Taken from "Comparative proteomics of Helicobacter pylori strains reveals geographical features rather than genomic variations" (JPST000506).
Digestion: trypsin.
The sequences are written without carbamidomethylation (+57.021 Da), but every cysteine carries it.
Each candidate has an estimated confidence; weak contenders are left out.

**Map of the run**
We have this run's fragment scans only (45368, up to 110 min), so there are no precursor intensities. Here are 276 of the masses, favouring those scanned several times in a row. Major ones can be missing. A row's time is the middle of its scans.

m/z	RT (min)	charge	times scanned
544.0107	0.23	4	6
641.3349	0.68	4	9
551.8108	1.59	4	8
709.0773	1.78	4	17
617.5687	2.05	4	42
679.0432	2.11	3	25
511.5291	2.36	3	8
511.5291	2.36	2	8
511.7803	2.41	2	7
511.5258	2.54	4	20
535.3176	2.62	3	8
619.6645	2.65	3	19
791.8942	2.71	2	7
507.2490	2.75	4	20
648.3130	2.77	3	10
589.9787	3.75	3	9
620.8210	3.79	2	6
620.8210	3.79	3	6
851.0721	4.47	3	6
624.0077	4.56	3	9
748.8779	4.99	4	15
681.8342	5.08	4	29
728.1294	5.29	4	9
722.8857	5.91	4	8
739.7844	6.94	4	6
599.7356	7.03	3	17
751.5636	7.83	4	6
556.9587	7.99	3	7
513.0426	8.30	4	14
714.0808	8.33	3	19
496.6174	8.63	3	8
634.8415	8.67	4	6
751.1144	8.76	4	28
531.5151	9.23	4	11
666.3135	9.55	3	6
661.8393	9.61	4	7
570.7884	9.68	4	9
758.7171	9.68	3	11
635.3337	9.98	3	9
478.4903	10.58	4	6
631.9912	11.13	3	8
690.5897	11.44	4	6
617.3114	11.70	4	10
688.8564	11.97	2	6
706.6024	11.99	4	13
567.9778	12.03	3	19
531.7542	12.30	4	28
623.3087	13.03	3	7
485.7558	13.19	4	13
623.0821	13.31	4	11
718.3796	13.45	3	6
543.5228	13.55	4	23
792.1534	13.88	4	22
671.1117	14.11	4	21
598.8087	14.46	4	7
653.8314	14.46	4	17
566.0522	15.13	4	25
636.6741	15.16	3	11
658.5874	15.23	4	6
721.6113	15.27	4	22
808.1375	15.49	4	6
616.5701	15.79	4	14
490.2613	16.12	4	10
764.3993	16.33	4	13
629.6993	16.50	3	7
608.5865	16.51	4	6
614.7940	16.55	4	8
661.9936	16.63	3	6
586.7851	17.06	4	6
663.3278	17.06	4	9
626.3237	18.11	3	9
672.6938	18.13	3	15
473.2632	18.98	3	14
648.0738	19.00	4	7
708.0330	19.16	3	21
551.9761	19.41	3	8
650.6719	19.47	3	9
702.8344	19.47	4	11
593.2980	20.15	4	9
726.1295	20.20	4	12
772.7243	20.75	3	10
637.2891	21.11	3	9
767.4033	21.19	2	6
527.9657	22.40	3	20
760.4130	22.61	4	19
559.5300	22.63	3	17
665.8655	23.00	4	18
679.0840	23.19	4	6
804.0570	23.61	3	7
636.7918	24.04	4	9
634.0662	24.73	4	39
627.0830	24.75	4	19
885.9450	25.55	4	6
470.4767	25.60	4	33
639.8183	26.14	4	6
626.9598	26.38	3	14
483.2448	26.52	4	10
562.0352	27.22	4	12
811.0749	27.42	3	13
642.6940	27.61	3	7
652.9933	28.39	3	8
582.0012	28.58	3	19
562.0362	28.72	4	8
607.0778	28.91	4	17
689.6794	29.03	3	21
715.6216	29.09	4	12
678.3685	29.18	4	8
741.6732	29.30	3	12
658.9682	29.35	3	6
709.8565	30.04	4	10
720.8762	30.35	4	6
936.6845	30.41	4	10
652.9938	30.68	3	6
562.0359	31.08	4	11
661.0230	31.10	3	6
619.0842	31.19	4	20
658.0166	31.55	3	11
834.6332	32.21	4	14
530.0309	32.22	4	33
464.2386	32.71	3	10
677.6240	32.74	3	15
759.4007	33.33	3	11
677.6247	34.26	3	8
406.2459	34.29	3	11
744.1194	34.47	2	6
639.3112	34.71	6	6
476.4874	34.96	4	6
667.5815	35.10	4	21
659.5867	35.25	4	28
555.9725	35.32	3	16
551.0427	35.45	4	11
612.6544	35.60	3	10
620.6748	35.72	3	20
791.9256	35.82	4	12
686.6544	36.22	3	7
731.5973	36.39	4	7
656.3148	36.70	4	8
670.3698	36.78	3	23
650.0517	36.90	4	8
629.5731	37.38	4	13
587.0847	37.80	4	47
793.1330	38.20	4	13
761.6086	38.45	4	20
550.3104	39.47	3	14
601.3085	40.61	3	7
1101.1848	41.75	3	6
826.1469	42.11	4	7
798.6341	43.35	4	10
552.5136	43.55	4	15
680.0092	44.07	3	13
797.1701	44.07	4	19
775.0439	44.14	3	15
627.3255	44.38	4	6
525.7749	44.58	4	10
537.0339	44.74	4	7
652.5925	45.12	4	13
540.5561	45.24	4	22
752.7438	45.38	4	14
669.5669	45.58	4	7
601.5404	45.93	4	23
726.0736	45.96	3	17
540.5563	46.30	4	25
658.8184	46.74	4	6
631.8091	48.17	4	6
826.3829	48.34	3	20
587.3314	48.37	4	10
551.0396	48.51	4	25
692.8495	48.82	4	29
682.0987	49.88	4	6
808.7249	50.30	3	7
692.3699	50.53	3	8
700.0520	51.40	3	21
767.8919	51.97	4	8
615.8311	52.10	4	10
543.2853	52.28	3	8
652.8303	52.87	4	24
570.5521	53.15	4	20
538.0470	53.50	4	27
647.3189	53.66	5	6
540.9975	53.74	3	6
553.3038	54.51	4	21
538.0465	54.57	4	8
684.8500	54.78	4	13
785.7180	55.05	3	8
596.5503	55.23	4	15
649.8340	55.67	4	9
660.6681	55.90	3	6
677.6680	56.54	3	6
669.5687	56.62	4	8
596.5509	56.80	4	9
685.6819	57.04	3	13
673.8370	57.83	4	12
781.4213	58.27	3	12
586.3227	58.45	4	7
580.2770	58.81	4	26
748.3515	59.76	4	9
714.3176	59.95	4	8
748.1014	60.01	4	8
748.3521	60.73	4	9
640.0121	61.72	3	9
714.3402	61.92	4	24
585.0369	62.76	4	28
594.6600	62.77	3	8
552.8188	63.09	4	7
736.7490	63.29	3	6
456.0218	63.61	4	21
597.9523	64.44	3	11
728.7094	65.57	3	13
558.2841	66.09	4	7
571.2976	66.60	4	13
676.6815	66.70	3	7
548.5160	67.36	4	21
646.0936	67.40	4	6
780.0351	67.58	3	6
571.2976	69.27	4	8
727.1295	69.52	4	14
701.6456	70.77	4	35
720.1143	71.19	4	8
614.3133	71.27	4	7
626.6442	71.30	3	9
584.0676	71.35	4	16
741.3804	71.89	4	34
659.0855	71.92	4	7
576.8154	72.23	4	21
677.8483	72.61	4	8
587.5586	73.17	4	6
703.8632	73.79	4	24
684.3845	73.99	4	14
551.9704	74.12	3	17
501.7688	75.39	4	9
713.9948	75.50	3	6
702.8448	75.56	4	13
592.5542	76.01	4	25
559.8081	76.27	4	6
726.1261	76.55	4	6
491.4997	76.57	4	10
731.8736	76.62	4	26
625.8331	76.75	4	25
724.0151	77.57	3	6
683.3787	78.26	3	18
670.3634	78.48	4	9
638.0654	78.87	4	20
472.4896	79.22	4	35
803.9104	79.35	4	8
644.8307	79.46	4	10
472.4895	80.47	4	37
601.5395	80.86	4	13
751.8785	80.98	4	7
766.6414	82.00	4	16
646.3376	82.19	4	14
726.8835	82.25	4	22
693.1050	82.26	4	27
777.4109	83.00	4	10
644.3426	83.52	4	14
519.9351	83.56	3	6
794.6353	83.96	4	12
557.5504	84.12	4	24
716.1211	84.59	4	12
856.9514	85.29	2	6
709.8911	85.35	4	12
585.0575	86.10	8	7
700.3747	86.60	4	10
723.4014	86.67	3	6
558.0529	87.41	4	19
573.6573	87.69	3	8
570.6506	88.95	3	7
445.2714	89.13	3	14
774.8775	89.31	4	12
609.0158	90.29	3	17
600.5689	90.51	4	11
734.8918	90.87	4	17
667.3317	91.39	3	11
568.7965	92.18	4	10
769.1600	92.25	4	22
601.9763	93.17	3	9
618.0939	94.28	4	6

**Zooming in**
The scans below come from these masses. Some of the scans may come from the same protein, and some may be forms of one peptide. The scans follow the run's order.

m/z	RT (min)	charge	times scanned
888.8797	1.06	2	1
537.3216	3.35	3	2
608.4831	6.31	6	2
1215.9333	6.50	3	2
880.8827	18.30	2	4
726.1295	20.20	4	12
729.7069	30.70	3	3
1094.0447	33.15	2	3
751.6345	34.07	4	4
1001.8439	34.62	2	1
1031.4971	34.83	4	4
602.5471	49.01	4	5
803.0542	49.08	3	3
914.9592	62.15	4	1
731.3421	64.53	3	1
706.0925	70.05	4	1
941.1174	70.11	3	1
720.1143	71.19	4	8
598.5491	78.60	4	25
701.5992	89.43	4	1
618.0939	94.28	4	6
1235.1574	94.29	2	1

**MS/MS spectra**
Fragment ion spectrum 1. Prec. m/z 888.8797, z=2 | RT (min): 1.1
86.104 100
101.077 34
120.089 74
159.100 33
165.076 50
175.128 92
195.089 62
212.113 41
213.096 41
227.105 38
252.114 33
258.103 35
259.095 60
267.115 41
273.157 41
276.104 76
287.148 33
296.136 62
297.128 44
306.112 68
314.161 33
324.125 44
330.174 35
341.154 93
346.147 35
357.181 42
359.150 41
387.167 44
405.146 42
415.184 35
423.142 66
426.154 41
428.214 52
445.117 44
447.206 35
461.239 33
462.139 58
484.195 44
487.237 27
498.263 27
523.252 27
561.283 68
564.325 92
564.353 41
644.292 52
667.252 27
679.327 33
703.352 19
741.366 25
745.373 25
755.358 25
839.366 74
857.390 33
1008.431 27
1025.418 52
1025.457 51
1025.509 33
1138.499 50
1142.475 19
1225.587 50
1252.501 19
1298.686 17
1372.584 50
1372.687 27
Putative peptide: M(ox)QEFSLWCDFIER
Estimated probability: 99%
Close rivals: none
Source protein: Transaldolase (tal, A0ABD7CE01)
Peak labels: 564.325 [y4], 679.327 [y5], 839.366 [y6], 1025.457 [y7], 1138.499 [y8], 1225.587 [y9], 1372.584 [y10], 276.104 [b2], 405.146 [b3], 1008.431 [y7-NH3], 561.283 [y8-NH3^2]

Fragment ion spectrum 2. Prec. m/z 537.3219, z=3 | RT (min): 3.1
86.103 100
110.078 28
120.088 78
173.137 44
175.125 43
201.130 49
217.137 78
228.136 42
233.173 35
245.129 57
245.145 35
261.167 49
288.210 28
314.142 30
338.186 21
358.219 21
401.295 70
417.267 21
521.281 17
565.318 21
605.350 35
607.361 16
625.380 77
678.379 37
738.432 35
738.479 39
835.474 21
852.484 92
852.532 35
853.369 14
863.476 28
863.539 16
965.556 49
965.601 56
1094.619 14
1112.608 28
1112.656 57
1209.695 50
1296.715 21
Putative peptide: LSLSPFLNLSHLIR
Estimated probability: 99%
Close rivals: none
Source protein: 3-deoxy-d-manno-octulosonic acid hydrolase subunit 2 (HGK51_02845, A0ABD7CBV5)
Peak labels: 175.125 [y1], 288.210 [y2], 401.295 [y3], 625.380 [y5], 738.479 [y6], 852.484 [y7], 965.601 [y8], 1112.656 [y9], 1296.715 [y11], 201.130 [b2], 1209.695 [b11], 605.350 [b11^2], 261.167 [y4-NH3^2], 607.361 [y5-H2O], 835.474 [y7-NH3], 1094.619 [y9-H2O], 173.137 [a2], 217.137 [int(PF-CO)], 228.136 [int(LN)], 245.129 [int(PF)], 338.186 [int(LSH)], 358.219 [int(PFL)]

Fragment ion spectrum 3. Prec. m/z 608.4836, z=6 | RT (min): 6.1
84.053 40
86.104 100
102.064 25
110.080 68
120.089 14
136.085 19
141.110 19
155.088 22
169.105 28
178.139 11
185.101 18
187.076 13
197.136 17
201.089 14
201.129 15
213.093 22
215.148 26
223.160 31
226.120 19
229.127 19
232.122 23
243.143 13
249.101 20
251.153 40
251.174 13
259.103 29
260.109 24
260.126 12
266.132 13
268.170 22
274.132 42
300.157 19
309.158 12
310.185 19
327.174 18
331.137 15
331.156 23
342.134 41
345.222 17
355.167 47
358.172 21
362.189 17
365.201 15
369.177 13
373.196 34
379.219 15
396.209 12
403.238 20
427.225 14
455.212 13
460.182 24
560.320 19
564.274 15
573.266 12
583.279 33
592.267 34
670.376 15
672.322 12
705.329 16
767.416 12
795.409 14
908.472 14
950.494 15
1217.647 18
Putative peptide: ICVAEVEEIVPAGELDPDEIHLPGIYVQHIYK
Estimated probability: 90%
Close rivals: none
Source protein: Succinyl-CoA:3-ketoacid coenzyme A transferase subunit A (scoA, Q9ZLE3)
Peak labels: 310.185 [y2], 560.320 [y4], 950.494 [y7], 1217.647 [y10], 274.132 [b2], 373.196 [b3], 573.266 [b5], 672.322 [b6], 355.167 [b3-H2O]

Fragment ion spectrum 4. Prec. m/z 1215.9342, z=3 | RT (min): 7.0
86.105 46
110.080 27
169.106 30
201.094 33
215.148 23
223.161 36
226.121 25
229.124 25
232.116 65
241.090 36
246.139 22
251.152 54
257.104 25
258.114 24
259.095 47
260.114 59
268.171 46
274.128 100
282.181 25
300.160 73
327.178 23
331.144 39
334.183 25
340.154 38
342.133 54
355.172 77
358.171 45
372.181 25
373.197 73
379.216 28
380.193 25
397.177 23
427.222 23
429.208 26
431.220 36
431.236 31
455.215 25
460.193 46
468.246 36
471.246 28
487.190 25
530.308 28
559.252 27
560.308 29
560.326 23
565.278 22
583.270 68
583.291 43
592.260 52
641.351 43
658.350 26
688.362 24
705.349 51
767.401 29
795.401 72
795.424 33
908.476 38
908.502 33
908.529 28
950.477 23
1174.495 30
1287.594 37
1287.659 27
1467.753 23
The same neutral mass as scan 3, at another charge. The peaks in common include scan 3's b2, b3, y4 and y7.
Putative peptide: ICVAEVEEIVPAGELDPDEIHLPGIYVQHIYK
Estimated probability: 60%
Close rivals: something else, 40%
Source protein: Succinyl-CoA:3-ketoacid coenzyme A transferase subunit A (scoA, Q9ZLE3), if the peptide is right
Peak labels: 560.326 [y4], 688.362 [y5], 950.477 [y7], 1467.753 [y12], 274.128 [b2], 373.197 [b3], 355.172 [b3-H2O]

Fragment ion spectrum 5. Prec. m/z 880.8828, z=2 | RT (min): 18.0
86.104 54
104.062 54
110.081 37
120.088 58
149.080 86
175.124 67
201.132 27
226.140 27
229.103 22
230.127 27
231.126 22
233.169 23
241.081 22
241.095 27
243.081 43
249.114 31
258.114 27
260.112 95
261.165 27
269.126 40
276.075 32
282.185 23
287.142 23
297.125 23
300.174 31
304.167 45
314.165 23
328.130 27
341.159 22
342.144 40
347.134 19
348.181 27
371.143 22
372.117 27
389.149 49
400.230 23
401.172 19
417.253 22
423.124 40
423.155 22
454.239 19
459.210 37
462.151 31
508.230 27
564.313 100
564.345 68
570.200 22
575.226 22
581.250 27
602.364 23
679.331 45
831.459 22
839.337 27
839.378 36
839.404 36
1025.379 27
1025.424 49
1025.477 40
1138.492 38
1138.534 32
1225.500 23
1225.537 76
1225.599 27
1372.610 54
Relative to scan 1, this peptide measures about 15.99 Da lighter. Recurring here: that scan's y4, y5, y6, y7 and y10. Shifted by that mass: scan 1's b2 to 260.112, b3 to 389.149.
Putative peptide: MQEFSLWCDFIER
Estimated probability: 99%
Close rivals: none
Source protein: Transaldolase (tal, A0ABD7CE01)
Peak labels: 175.124 [y1], 304.167 [y2], 417.253 [y3], 564.313 [y4], 679.331 [y5], 839.378 [y6], 1025.477 [y7], 1138.534 [y8], 1225.537 [y9], 1372.610 [y10], 260.112 [b2], 389.149 [b3], 287.142 [y2-NH3], 400.230 [y3-NH3], 243.081 [b2-NH3], 371.143 [b3-H2O], 372.117 [b3-NH3], 462.151 [int(WCD)], 575.226 [int(LWCD)]

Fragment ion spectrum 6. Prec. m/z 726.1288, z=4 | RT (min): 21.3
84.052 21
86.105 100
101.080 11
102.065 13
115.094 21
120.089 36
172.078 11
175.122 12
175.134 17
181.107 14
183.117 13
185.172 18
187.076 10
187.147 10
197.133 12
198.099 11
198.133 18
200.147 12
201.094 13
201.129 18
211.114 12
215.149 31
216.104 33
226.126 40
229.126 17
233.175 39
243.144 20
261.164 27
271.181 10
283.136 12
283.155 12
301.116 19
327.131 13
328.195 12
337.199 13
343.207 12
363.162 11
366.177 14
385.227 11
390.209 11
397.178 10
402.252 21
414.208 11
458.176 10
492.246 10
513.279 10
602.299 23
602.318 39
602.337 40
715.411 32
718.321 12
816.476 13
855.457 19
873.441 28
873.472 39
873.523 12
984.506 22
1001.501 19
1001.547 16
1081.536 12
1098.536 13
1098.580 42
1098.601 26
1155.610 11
Putative peptide: IFESQMLNGEIEVVLTPQGTLAENLR
Estimated probability: 90%
Close rivals: none
Source protein: Succinyl-CoA:3-ketoacid coenzyme A transferase subunit A (scoA, Q9ZLE3)
Peak labels: 175.122 [y1], 402.252 [y3], 602.318 [y5], 715.411 [y6], 816.476 [y7], 873.472 [y8], 1001.547 [y9], 1098.580 [y10], 261.164 [b2], 390.209 [b3], 271.181 [y2-NH3], 385.227 [y3-NH3], 513.279 [y4-H2O], 855.457 [y8-H2O], 984.506 [y9-NH3], 1081.536 [y10-NH3], 243.144 [b2-H2O], 718.321 [b6-H2O], 233.175 [a2], 301.116 [int(NGE)], 328.195 [int(EVV)], 343.207 [int(GTLA)], 414.208 [int(LNGE)]

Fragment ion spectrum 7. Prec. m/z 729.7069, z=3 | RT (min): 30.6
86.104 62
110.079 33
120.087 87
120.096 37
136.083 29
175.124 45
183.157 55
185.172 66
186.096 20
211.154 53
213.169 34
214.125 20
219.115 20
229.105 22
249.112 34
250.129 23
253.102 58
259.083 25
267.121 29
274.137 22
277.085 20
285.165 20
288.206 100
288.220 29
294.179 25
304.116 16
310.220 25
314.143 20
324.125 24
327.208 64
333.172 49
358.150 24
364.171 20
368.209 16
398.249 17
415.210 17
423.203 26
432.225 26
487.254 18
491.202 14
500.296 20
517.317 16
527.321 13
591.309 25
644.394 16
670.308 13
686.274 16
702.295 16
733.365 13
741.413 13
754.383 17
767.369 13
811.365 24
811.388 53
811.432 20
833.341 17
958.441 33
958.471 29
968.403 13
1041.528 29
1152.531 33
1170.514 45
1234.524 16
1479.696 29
Putative peptide: IVNAFVPLVEM(ox)FGYSTDLR
Estimated probability: 99%
Close rivals: none
Source protein: Elongation factor G (fusA, P56002)
Peak labels: 175.124 [y1], 288.206 [y2], 591.309 [y5], 754.383 [y6], 811.388 [y7], 958.471 [y8], 1234.524 [y10], 213.169 [b2], 327.208 [b3], 398.249 [b4], 644.394 [b6], 741.413 [b7], 487.254 [y4-NH3], 527.321 [b5-H2O], 185.172 [a2], 304.116 [int(STD)], 310.220 [int(VPL)], 432.225 [int(VNAF)], 733.365 [int(PLVEM(ox)F)]

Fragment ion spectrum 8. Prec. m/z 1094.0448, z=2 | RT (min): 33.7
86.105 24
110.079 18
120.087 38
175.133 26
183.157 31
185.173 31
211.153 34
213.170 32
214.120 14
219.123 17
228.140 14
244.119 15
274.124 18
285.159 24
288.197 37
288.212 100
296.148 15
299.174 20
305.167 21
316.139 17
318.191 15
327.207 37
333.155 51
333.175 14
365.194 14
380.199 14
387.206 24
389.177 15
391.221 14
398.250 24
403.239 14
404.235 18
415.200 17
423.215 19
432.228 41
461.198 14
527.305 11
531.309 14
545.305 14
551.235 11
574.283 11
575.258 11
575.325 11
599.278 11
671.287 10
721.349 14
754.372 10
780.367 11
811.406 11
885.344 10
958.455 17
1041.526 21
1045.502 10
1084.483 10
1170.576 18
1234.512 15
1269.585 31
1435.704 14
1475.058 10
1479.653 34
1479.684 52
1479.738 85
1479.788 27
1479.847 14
The same neutral mass as scan 7, in a different charge state, but 3 min later. Shared peaks include scan 7's b3, b4, y6, y7, y8 and y10.
Putative peptide: IVNAFVPLVEM(ox)FGYSTDLR
Estimated probability: 90%
Close rivals: none
Source protein: Elongation factor G (fusA, P56002)
Peak labels: 288.197 [y2], 403.239 [y3], 754.372 [y6], 811.406 [y7], 958.455 [y8], 1234.512 [y10], 327.207 [b3], 398.250 [b4], 545.305 [b5], 574.283 [y5-NH3], 1479.738 [y13-CH4SO], 527.305 [b5-H2O]

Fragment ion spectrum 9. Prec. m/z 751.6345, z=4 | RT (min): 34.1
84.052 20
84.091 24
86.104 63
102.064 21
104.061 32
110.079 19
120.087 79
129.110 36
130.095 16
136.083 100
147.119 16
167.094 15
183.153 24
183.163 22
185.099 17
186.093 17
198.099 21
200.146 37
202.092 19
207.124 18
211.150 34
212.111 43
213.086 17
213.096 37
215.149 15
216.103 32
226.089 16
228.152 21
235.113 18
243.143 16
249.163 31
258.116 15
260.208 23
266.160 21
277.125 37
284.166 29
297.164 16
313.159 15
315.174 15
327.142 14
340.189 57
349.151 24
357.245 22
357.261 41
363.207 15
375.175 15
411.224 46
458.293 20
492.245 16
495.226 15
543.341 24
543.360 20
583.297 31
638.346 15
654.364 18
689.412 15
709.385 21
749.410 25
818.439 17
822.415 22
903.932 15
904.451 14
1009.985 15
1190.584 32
Putative peptide: NSINTAPLEALNAYLLDPNTEYQTPLK
Estimated probability: 35%
Close rivals: NSINTAPLEALNAYLIDPNTEYQTPLK, 20%; something else, 45%
The I/L forms fit the peaks equally well.
Source protein: Transaldolase (tal, A0ABD7CE01), if the peptide is right
Peak labels for the leading candidate: 357.245 [y3], 458.293 [y4], 749.410 [y6], 1190.584 [y10]

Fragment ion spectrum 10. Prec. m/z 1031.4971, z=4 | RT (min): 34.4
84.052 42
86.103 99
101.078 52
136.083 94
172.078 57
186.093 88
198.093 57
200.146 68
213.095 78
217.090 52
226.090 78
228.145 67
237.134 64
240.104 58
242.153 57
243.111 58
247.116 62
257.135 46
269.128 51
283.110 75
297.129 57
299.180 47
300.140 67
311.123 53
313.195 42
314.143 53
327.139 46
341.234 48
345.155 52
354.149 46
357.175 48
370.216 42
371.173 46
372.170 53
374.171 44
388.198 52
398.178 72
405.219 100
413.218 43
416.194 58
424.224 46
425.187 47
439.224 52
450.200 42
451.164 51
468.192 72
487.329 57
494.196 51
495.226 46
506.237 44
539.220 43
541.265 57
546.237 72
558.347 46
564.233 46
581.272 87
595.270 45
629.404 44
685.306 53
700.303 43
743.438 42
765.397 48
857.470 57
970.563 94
Putative peptide: NGTSGASGATGQNGQTYSEQAIQYLQGQQNILNNAANLLK
Estimated probability: 60%
Close rivals: something else, 40%
Source protein: a variant or close relative of Adhesin (alpA, A0PAR6), if the peptide is right
Peak labels: 487.329 [y4], 558.347 [y5], 629.404 [y6], 743.438 [y7], 857.470 [y8], 970.563 [y9], 172.078 [b2], 685.306 [b9-H2O]

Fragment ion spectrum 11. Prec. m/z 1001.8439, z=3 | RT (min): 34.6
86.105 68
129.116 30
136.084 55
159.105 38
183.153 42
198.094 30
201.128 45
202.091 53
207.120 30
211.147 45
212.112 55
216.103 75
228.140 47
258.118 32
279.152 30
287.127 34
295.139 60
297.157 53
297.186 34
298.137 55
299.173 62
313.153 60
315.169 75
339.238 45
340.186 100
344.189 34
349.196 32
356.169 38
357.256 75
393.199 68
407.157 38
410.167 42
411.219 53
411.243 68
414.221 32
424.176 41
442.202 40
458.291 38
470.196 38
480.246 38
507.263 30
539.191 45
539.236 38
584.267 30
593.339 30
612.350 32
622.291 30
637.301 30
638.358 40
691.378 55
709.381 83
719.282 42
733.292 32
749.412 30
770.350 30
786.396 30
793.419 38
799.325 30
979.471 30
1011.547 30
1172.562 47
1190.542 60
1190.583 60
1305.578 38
Putative peptide: NSINTAPLEALNAYLLDPNTEYQTPLK
Estimated probability: 55%
Close rivals: NSINTAPLEALNAYLIDPNTEYQTPLK, 35%
The I/L forms fit the peaks equally well.
Source protein: Transaldolase (tal, A0ABD7CE01)
Peak labels for the leading candidate: 357.256 [y3], 458.291 [y4], 749.412 [y6], 979.471 [y8], 1190.583 [y10], 1305.578 [y11], 315.169 [b3], 1011.547 [b10], 339.238 [y3-H2O], 1172.562 [y10-H2O], 297.157 [b3-H2O], 298.137 [b3-NH3], 584.267 [b6-NH3], 793.419 [b8-H2O]

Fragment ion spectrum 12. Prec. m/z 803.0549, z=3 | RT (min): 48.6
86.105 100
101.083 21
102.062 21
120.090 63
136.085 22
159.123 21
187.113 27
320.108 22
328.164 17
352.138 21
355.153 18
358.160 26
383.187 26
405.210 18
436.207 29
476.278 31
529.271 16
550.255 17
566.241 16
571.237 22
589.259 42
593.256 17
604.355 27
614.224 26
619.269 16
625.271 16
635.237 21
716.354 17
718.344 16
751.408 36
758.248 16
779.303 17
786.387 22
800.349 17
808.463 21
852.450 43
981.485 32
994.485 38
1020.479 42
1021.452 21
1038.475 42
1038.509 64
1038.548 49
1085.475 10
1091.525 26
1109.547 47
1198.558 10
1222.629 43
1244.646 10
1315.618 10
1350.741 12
Putative peptide: SVDM(ox)GFFSGIQLAGETFQSTLR
Estimated probability: 99%
Close rivals: none
Source protein: Adhesin (alpA, A0PAR6)
Peak labels: 476.278 [y4], 604.355 [y5], 751.408 [y6], 852.450 [y7], 981.485 [y8], 1038.509 [y9], 1109.547 [y10], 1222.629 [y11], 1350.741 [y12], 187.113 [b2], 800.349 [b7], 1020.479 [y9-H2O], 1021.452 [y9-NH3], 1091.525 [y10-H2O], 589.259 [b6-CH4SO], 635.237 [b6-H2O], 405.210 [int(FSGI)]

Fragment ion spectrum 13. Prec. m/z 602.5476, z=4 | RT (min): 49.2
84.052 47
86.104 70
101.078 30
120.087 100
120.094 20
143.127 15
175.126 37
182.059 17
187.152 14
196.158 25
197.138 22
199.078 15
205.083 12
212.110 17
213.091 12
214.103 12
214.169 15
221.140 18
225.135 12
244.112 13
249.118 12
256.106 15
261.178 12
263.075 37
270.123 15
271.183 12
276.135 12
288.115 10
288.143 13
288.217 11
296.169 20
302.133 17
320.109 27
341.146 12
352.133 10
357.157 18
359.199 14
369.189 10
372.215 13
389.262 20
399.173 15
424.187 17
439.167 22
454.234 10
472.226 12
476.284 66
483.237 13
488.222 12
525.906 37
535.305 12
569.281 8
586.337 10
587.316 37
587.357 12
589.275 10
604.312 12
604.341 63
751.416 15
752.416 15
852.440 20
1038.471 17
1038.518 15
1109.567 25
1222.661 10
Same neutral mass as scan 12, at another charge. The peaks in common include scan 12's y4, y5, y6, y7, y9 and y10.
Putative peptide: SVDM(ox)GFFSGIQLAGETFQSTLR
Estimated probability: 90%
Close rivals: none
Source protein: Adhesin (alpA, A0PAR6)
Peak labels: 175.126 [y1], 389.262 [y3], 476.284 [y4], 604.341 [y5], 751.416 [y6], 852.440 [y7], 1038.518 [y9], 1109.567 [y10], 1222.661 [y11], 302.133 [b3], 271.183 [y2-NH3], 372.215 [y3-NH3], 586.337 [y5-H2O], 587.316 [y5-NH3], 752.416 [y14-NH3^2], 352.133 [int(M(ox)GF)]

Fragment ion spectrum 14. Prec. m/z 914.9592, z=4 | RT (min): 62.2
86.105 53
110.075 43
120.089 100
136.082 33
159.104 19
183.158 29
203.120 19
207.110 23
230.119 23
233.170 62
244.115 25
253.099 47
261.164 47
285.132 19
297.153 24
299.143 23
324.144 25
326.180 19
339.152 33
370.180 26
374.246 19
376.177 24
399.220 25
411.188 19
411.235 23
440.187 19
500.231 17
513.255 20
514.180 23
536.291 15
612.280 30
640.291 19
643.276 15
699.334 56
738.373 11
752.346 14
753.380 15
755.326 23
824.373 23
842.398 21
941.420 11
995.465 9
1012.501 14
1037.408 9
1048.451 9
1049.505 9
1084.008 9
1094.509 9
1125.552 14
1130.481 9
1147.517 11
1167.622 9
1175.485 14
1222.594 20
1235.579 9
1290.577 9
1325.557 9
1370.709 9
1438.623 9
Putative peptide: LFLQASTQIAMTSHNLSVLYDTPLEAIWHDNK
Estimated probability: 90%
Close rivals: none
Source protein: ABC transporter ATP-binding protein (F7218_07665, A0A1Q4IDR6)
Peak labels: 376.177 [y3], 513.255 [y4], 699.334 [y5], 1012.501 [y8], 1125.552 [y9], 1222.594 [y10], 261.164 [b2], 374.246 [b3], 1167.622 [b21^2], 995.465 [y8-NH3], 233.170 [a2], 339.152 [int(SHN)], 411.235 [int(PLEA)], 110.075 [Imm-H]

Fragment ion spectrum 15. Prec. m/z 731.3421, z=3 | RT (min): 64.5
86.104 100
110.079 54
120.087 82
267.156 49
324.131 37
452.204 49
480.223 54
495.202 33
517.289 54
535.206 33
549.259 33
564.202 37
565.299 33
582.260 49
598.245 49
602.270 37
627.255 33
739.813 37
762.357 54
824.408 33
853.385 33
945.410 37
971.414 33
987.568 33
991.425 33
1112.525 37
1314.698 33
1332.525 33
Putative peptide: no confident match

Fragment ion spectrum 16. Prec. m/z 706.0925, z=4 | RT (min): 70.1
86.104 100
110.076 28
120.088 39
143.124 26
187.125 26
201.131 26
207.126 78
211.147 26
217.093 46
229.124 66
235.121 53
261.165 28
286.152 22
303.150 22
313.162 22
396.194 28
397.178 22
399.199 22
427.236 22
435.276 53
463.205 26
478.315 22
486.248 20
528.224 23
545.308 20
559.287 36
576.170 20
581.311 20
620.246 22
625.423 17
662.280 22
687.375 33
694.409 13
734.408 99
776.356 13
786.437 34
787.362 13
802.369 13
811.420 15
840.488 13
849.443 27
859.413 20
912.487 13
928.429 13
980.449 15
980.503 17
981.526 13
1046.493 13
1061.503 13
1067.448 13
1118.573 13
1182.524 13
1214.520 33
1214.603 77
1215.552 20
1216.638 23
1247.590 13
Putative peptide: LDESFDLVITDINMPHMDGLEFLR with an M+1 precursor
Estimated probability: 70%
Close rivals: LDESFDLVITDIN(deam)MPHMDGLEFLR, 20%
Either deamidation, or the instrument picked a heavier isotope.
Source protein: Sigma-54-dependent Fis family transcriptional regulator (EC547_00115, A0AB37V1Y5)
Peak labels for the leading candidate: 435.276 [y3], 734.408 [y6], 849.443 [y7], 980.503 [y8], 559.287 [y9^2], 1214.603 [y10], 229.124 [b2], 802.369 [b7-H2O], 201.131 [a2]

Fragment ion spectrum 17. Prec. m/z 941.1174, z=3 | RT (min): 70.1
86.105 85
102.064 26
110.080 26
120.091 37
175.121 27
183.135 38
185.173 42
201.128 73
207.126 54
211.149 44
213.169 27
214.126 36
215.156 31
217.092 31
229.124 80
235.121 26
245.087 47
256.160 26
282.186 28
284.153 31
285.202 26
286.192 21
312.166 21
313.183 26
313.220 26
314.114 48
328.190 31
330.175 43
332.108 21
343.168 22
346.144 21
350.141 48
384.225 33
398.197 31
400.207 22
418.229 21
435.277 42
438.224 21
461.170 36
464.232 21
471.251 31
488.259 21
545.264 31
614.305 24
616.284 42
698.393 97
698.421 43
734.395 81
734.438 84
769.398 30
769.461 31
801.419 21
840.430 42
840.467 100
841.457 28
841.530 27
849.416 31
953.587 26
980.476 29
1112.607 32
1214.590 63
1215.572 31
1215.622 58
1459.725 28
Putative peptide: LDESFDLVITDINMPHMDGLEFLR with an M+1 precursor
Estimated probability: 85%
Close rivals: something else, 15%
Source protein: Sigma-54-dependent Fis family transcriptional regulator (EC547_00115, A0AB37V1Y5)
Peak labels: 175.121 [y1], 435.277 [y3], 734.438 [y6], 849.416 [y7], 980.476 [y8], 1214.590 [y10], 1459.725 [y12], 229.124 [b2], 418.229 [y3-NH3], 201.128 [a2], 330.175 [a3], 328.190 [int(DLV)], 332.108 [int(DES)], 343.168 [int(DIN)], 350.141 [int(SFD)]

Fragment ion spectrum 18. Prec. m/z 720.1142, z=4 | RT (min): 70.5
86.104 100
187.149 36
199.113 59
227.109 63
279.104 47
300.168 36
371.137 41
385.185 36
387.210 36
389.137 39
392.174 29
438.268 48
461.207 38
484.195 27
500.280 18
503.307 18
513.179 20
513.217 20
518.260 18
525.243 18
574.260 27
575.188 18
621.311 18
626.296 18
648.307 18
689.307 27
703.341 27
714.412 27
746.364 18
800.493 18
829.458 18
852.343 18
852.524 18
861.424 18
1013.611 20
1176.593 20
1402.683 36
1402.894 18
Putative peptide: DGDTILVGGFGLCGIPEYAIDYIYKK
Estimated probability: 60%
Close rivals: something else, 40%
Source protein: Succinyl-CoA:3-ketoacid coenzyme A transferase subunit A (scoA, Q9ZLE3), if the peptide is right
Peak labels: 438.268 [y3], 714.412 [y5], 829.458 [y6], 1176.593 [y9], 1402.683 [y11], 389.137 [b4], 484.195 [b5-H2O]

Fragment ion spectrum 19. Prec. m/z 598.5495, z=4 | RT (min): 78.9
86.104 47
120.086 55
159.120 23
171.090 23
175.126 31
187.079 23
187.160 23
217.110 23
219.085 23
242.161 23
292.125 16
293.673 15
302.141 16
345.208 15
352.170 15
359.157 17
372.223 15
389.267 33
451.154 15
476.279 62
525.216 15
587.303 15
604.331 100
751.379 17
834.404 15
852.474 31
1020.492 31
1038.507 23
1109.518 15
Against scan 13, the neutral mass is about 15.99 Da lighter. Recurring here: scan 13's b3, y1, y4, y5 and y9.
Putative peptide: SVDMGFFSGIQLAGETFQSTLR
Estimated probability: 90%
Close rivals: none
Source protein: Adhesin (alpA, A0PAR6)
Peak labels: 175.126 [y1], 476.279 [y4], 604.331 [y5], 751.379 [y6], 852.474 [y7], 1038.507 [y9], 1109.518 [y10], 302.141 [b3], 372.223 [y3-NH3], 587.303 [y5-NH3], 293.673 [y5-H2O^2], 1020.492 [y9-H2O], 292.125 [int(FSG)], 359.157 [int(AGET)]

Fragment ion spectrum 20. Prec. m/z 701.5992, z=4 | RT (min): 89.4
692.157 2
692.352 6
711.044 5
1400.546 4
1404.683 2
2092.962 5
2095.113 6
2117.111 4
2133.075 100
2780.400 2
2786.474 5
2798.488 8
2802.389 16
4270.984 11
Putative peptide: AVSKWDNPILYLGYNNANVSDFFR
Estimated probability: 50%
Close rivals: something else, 50%
Source protein: Copper resistance outer membrane protein CrdB (C2R92_05705, A0A2T6SRA3), if the peptide is right
Peak labels: 2117.111 [y18], 2133.075 [b19], 692.352 [b12-NH3^2]

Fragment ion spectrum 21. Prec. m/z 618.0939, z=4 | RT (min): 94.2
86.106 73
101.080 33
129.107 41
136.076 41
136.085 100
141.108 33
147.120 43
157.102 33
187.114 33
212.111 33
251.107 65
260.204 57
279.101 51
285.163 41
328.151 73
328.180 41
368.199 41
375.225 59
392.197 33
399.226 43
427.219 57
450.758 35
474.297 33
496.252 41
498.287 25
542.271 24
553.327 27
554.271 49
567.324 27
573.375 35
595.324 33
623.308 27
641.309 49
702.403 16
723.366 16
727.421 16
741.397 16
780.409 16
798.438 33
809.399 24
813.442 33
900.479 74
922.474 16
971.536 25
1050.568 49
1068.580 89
Putative peptide: GVQTLLDAVIDYLPAPTEVVDIK
Estimated probability: 99%
Close rivals: none
Source protein: Elongation factor G (fusA, P56002)
Peak labels: 260.204 [y2], 375.225 [y3], 474.297 [y4], 573.375 [y5], 702.403 [y6], 900.479 [y8], 450.758 [y8^2], 971.536 [y9], 1068.580 [y10], 157.102 [b2], 285.163 [b3], 727.421 [b7], 798.438 [b8], 1050.568 [y10-H2O], 368.199 [b4-H2O], 595.324 [b6-NH3], 780.409 [b8-H2O], 129.107 [a2], 251.107 [int(DY-CO)], 279.101 [int(DY)], 328.151 [int(PTE)], 399.226 [int(LDAV)], 427.219 [int(PTEV)], 641.309 [int(PTEVVD)], 136.076 [Imm-Y]

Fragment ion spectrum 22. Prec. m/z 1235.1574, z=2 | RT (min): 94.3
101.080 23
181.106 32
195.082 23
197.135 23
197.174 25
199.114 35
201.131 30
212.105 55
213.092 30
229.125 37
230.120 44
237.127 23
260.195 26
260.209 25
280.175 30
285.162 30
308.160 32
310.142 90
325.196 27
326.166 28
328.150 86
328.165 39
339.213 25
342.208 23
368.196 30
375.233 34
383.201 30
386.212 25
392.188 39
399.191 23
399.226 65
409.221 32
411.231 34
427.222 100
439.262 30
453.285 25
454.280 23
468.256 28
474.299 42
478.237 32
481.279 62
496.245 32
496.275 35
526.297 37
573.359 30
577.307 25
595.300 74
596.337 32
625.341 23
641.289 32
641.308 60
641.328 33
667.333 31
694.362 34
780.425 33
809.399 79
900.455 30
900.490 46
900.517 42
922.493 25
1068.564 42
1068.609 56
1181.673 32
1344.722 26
The same neutral mass as scan 21, at another charge and at about the same time. Recurring here: that scan's b3, y3 and y4.
Putative peptide: GVQTLLDAVIDYLPAPTEVVDIK
Estimated probability: 90%
Close rivals: none
Source protein: Elongation factor G (fusA, P56002)
Peak labels: 260.195 [y2], 375.233 [y3], 474.299 [y4], 573.359 [y5], 900.517 [y8], 1068.609 [y10], 1181.673 [y11], 1344.722 [y12], 285.162 [b3], 386.212 [b4], 368.196 [b4-H2O], 481.279 [b5-H2O], 780.425 [b8-H2O]

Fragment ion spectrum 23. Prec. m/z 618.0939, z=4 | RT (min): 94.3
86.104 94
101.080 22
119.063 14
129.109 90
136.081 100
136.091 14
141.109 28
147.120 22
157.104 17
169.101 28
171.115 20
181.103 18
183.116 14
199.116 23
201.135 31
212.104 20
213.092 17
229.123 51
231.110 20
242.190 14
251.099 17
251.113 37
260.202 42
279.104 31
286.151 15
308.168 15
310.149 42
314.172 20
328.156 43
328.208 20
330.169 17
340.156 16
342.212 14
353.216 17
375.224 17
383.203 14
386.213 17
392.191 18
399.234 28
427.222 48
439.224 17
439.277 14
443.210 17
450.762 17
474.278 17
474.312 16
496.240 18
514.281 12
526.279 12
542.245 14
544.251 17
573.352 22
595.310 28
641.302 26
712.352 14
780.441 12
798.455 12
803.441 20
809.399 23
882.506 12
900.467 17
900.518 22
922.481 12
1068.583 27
Same precursor as scan 21 and at about the same time. Recurring here: scan 21's b2, b8, y2, y3, y8^2 and y10.
Putative peptide: GVQTLLDAVIDYLPAPTEVVDIK
Estimated probability: 90%
Close rivals: none
Source protein: Elongation factor G (fusA, P56002)
Peak labels: 260.202 [y2], 375.224 [y3], 474.278 [y4], 573.352 [y5], 803.441 [y7], 900.518 [y8], 450.762 [y8^2], 1068.583 [y10], 157.104 [b2], 386.213 [b4], 798.455 [b8], 242.190 [y2-H2O], 882.506 [y8-H2O], 526.279 [y10-NH3^2], 780.441 [b8-H2O]

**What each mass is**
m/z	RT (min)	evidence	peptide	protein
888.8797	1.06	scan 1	M(ox)QEFSLWCDFIER	tal
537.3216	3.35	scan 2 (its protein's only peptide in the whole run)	LSLSPFLNLSHLIR	3-deoxy-d-manno-octulosonic acid hydrolase subunit 2 (A0ABD7CBV5) (rests on one peptide)
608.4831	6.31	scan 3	ICVAEVEEIVPAGELDPDEIHLPGIYVQHIYK	scoA
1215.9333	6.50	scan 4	ICVAEVEEIVPAGELDPDEIHLPGIYVQHIYK (uncertain)	scoA, if the peptide is right
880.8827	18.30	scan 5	MQEFSLWCDFIER	tal
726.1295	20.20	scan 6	IFESQMLNGEIEVVLTPQGTLAENLR	scoA
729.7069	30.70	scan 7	IVNAFVPLVEM(ox)FGYSTDLR	fusA
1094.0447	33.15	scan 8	IVNAFVPLVEM(ox)FGYSTDLR	fusA
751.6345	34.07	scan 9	NSINTAPLEALNAYLLDPNTEYQTPLK (only a guess)	tal, if the peptide is right
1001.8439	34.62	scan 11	NSINTAPLEALNAYLLDPNTEYQTPLK (I or L uncertain)	tal
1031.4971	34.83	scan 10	NGTSGASGATGQNGQTYSEQAIQYLQGQQNILNNAANLLK (uncertain)	a variant or close relative of alpA, if the peptide is right
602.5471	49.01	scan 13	SVDM(ox)GFFSGIQLAGETFQSTLR	alpA
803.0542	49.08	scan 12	SVDM(ox)GFFSGIQLAGETFQSTLR	alpA
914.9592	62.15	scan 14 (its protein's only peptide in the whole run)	LFLQASTQIAMTSHNLSVLYDTPLEAIWHDNK	ABC transporter ATP-binding protein (A0A1Q4IDR6) (rests on one peptide)
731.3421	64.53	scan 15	unlabelled	-
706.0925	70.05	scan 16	LDESFDLVITDINMPHMDGLEFLR with an M+1 precursor (uncertain)	Sigma-54-dependent Fis family transcriptional regulator (A0AB37V1Y5)
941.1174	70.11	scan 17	LDESFDLVITDINMPHMDGLEFLR with an M+1 precursor	Sigma-54-dependent Fis family transcriptional regulator (A0AB37V1Y5)
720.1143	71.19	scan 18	DGDTILVGGFGLCGIPEYAIDYIYKK (uncertain)	scoA, if the peptide is right
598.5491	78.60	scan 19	SVDMGFFSGIQLAGETFQSTLR	alpA
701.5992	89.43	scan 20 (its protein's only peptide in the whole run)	AVSKWDNPILYLGYNNANVSDFFR (only a guess)	Copper resistance outer membrane protein CrdB (A0A2T6SRA3), if the peptide is right (rests on one peptide)
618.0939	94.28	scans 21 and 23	GVQTLLDAVIDYLPAPTEVVDIK	fusA
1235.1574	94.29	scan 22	GVQTLLDAVIDYLPAPTEVVDIK	fusA

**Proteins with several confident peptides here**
- Scans 1, 5 and 11: 2 peptides of Transaldolase (tal, A0ABD7CE01). These scans cover residues 1-13 and 246-272 of its 316 residues. Scan 9 may belong here too.
- Scans 3 and 6: 2 peptides of Succinyl-CoA:3-ketoacid coenzyme A transferase subunit A (scoA, Q9ZLE3). These scans cover residues 83-108 and 184-215 of its 232 residues. Scans 4 and 18 may belong here too.
- Scans 7, 8, 21, 22 and 23: 2 peptides of Elongation factor G (fusA, P56002). These scans cover residues 267-289 and 641-659 of its 692 residues.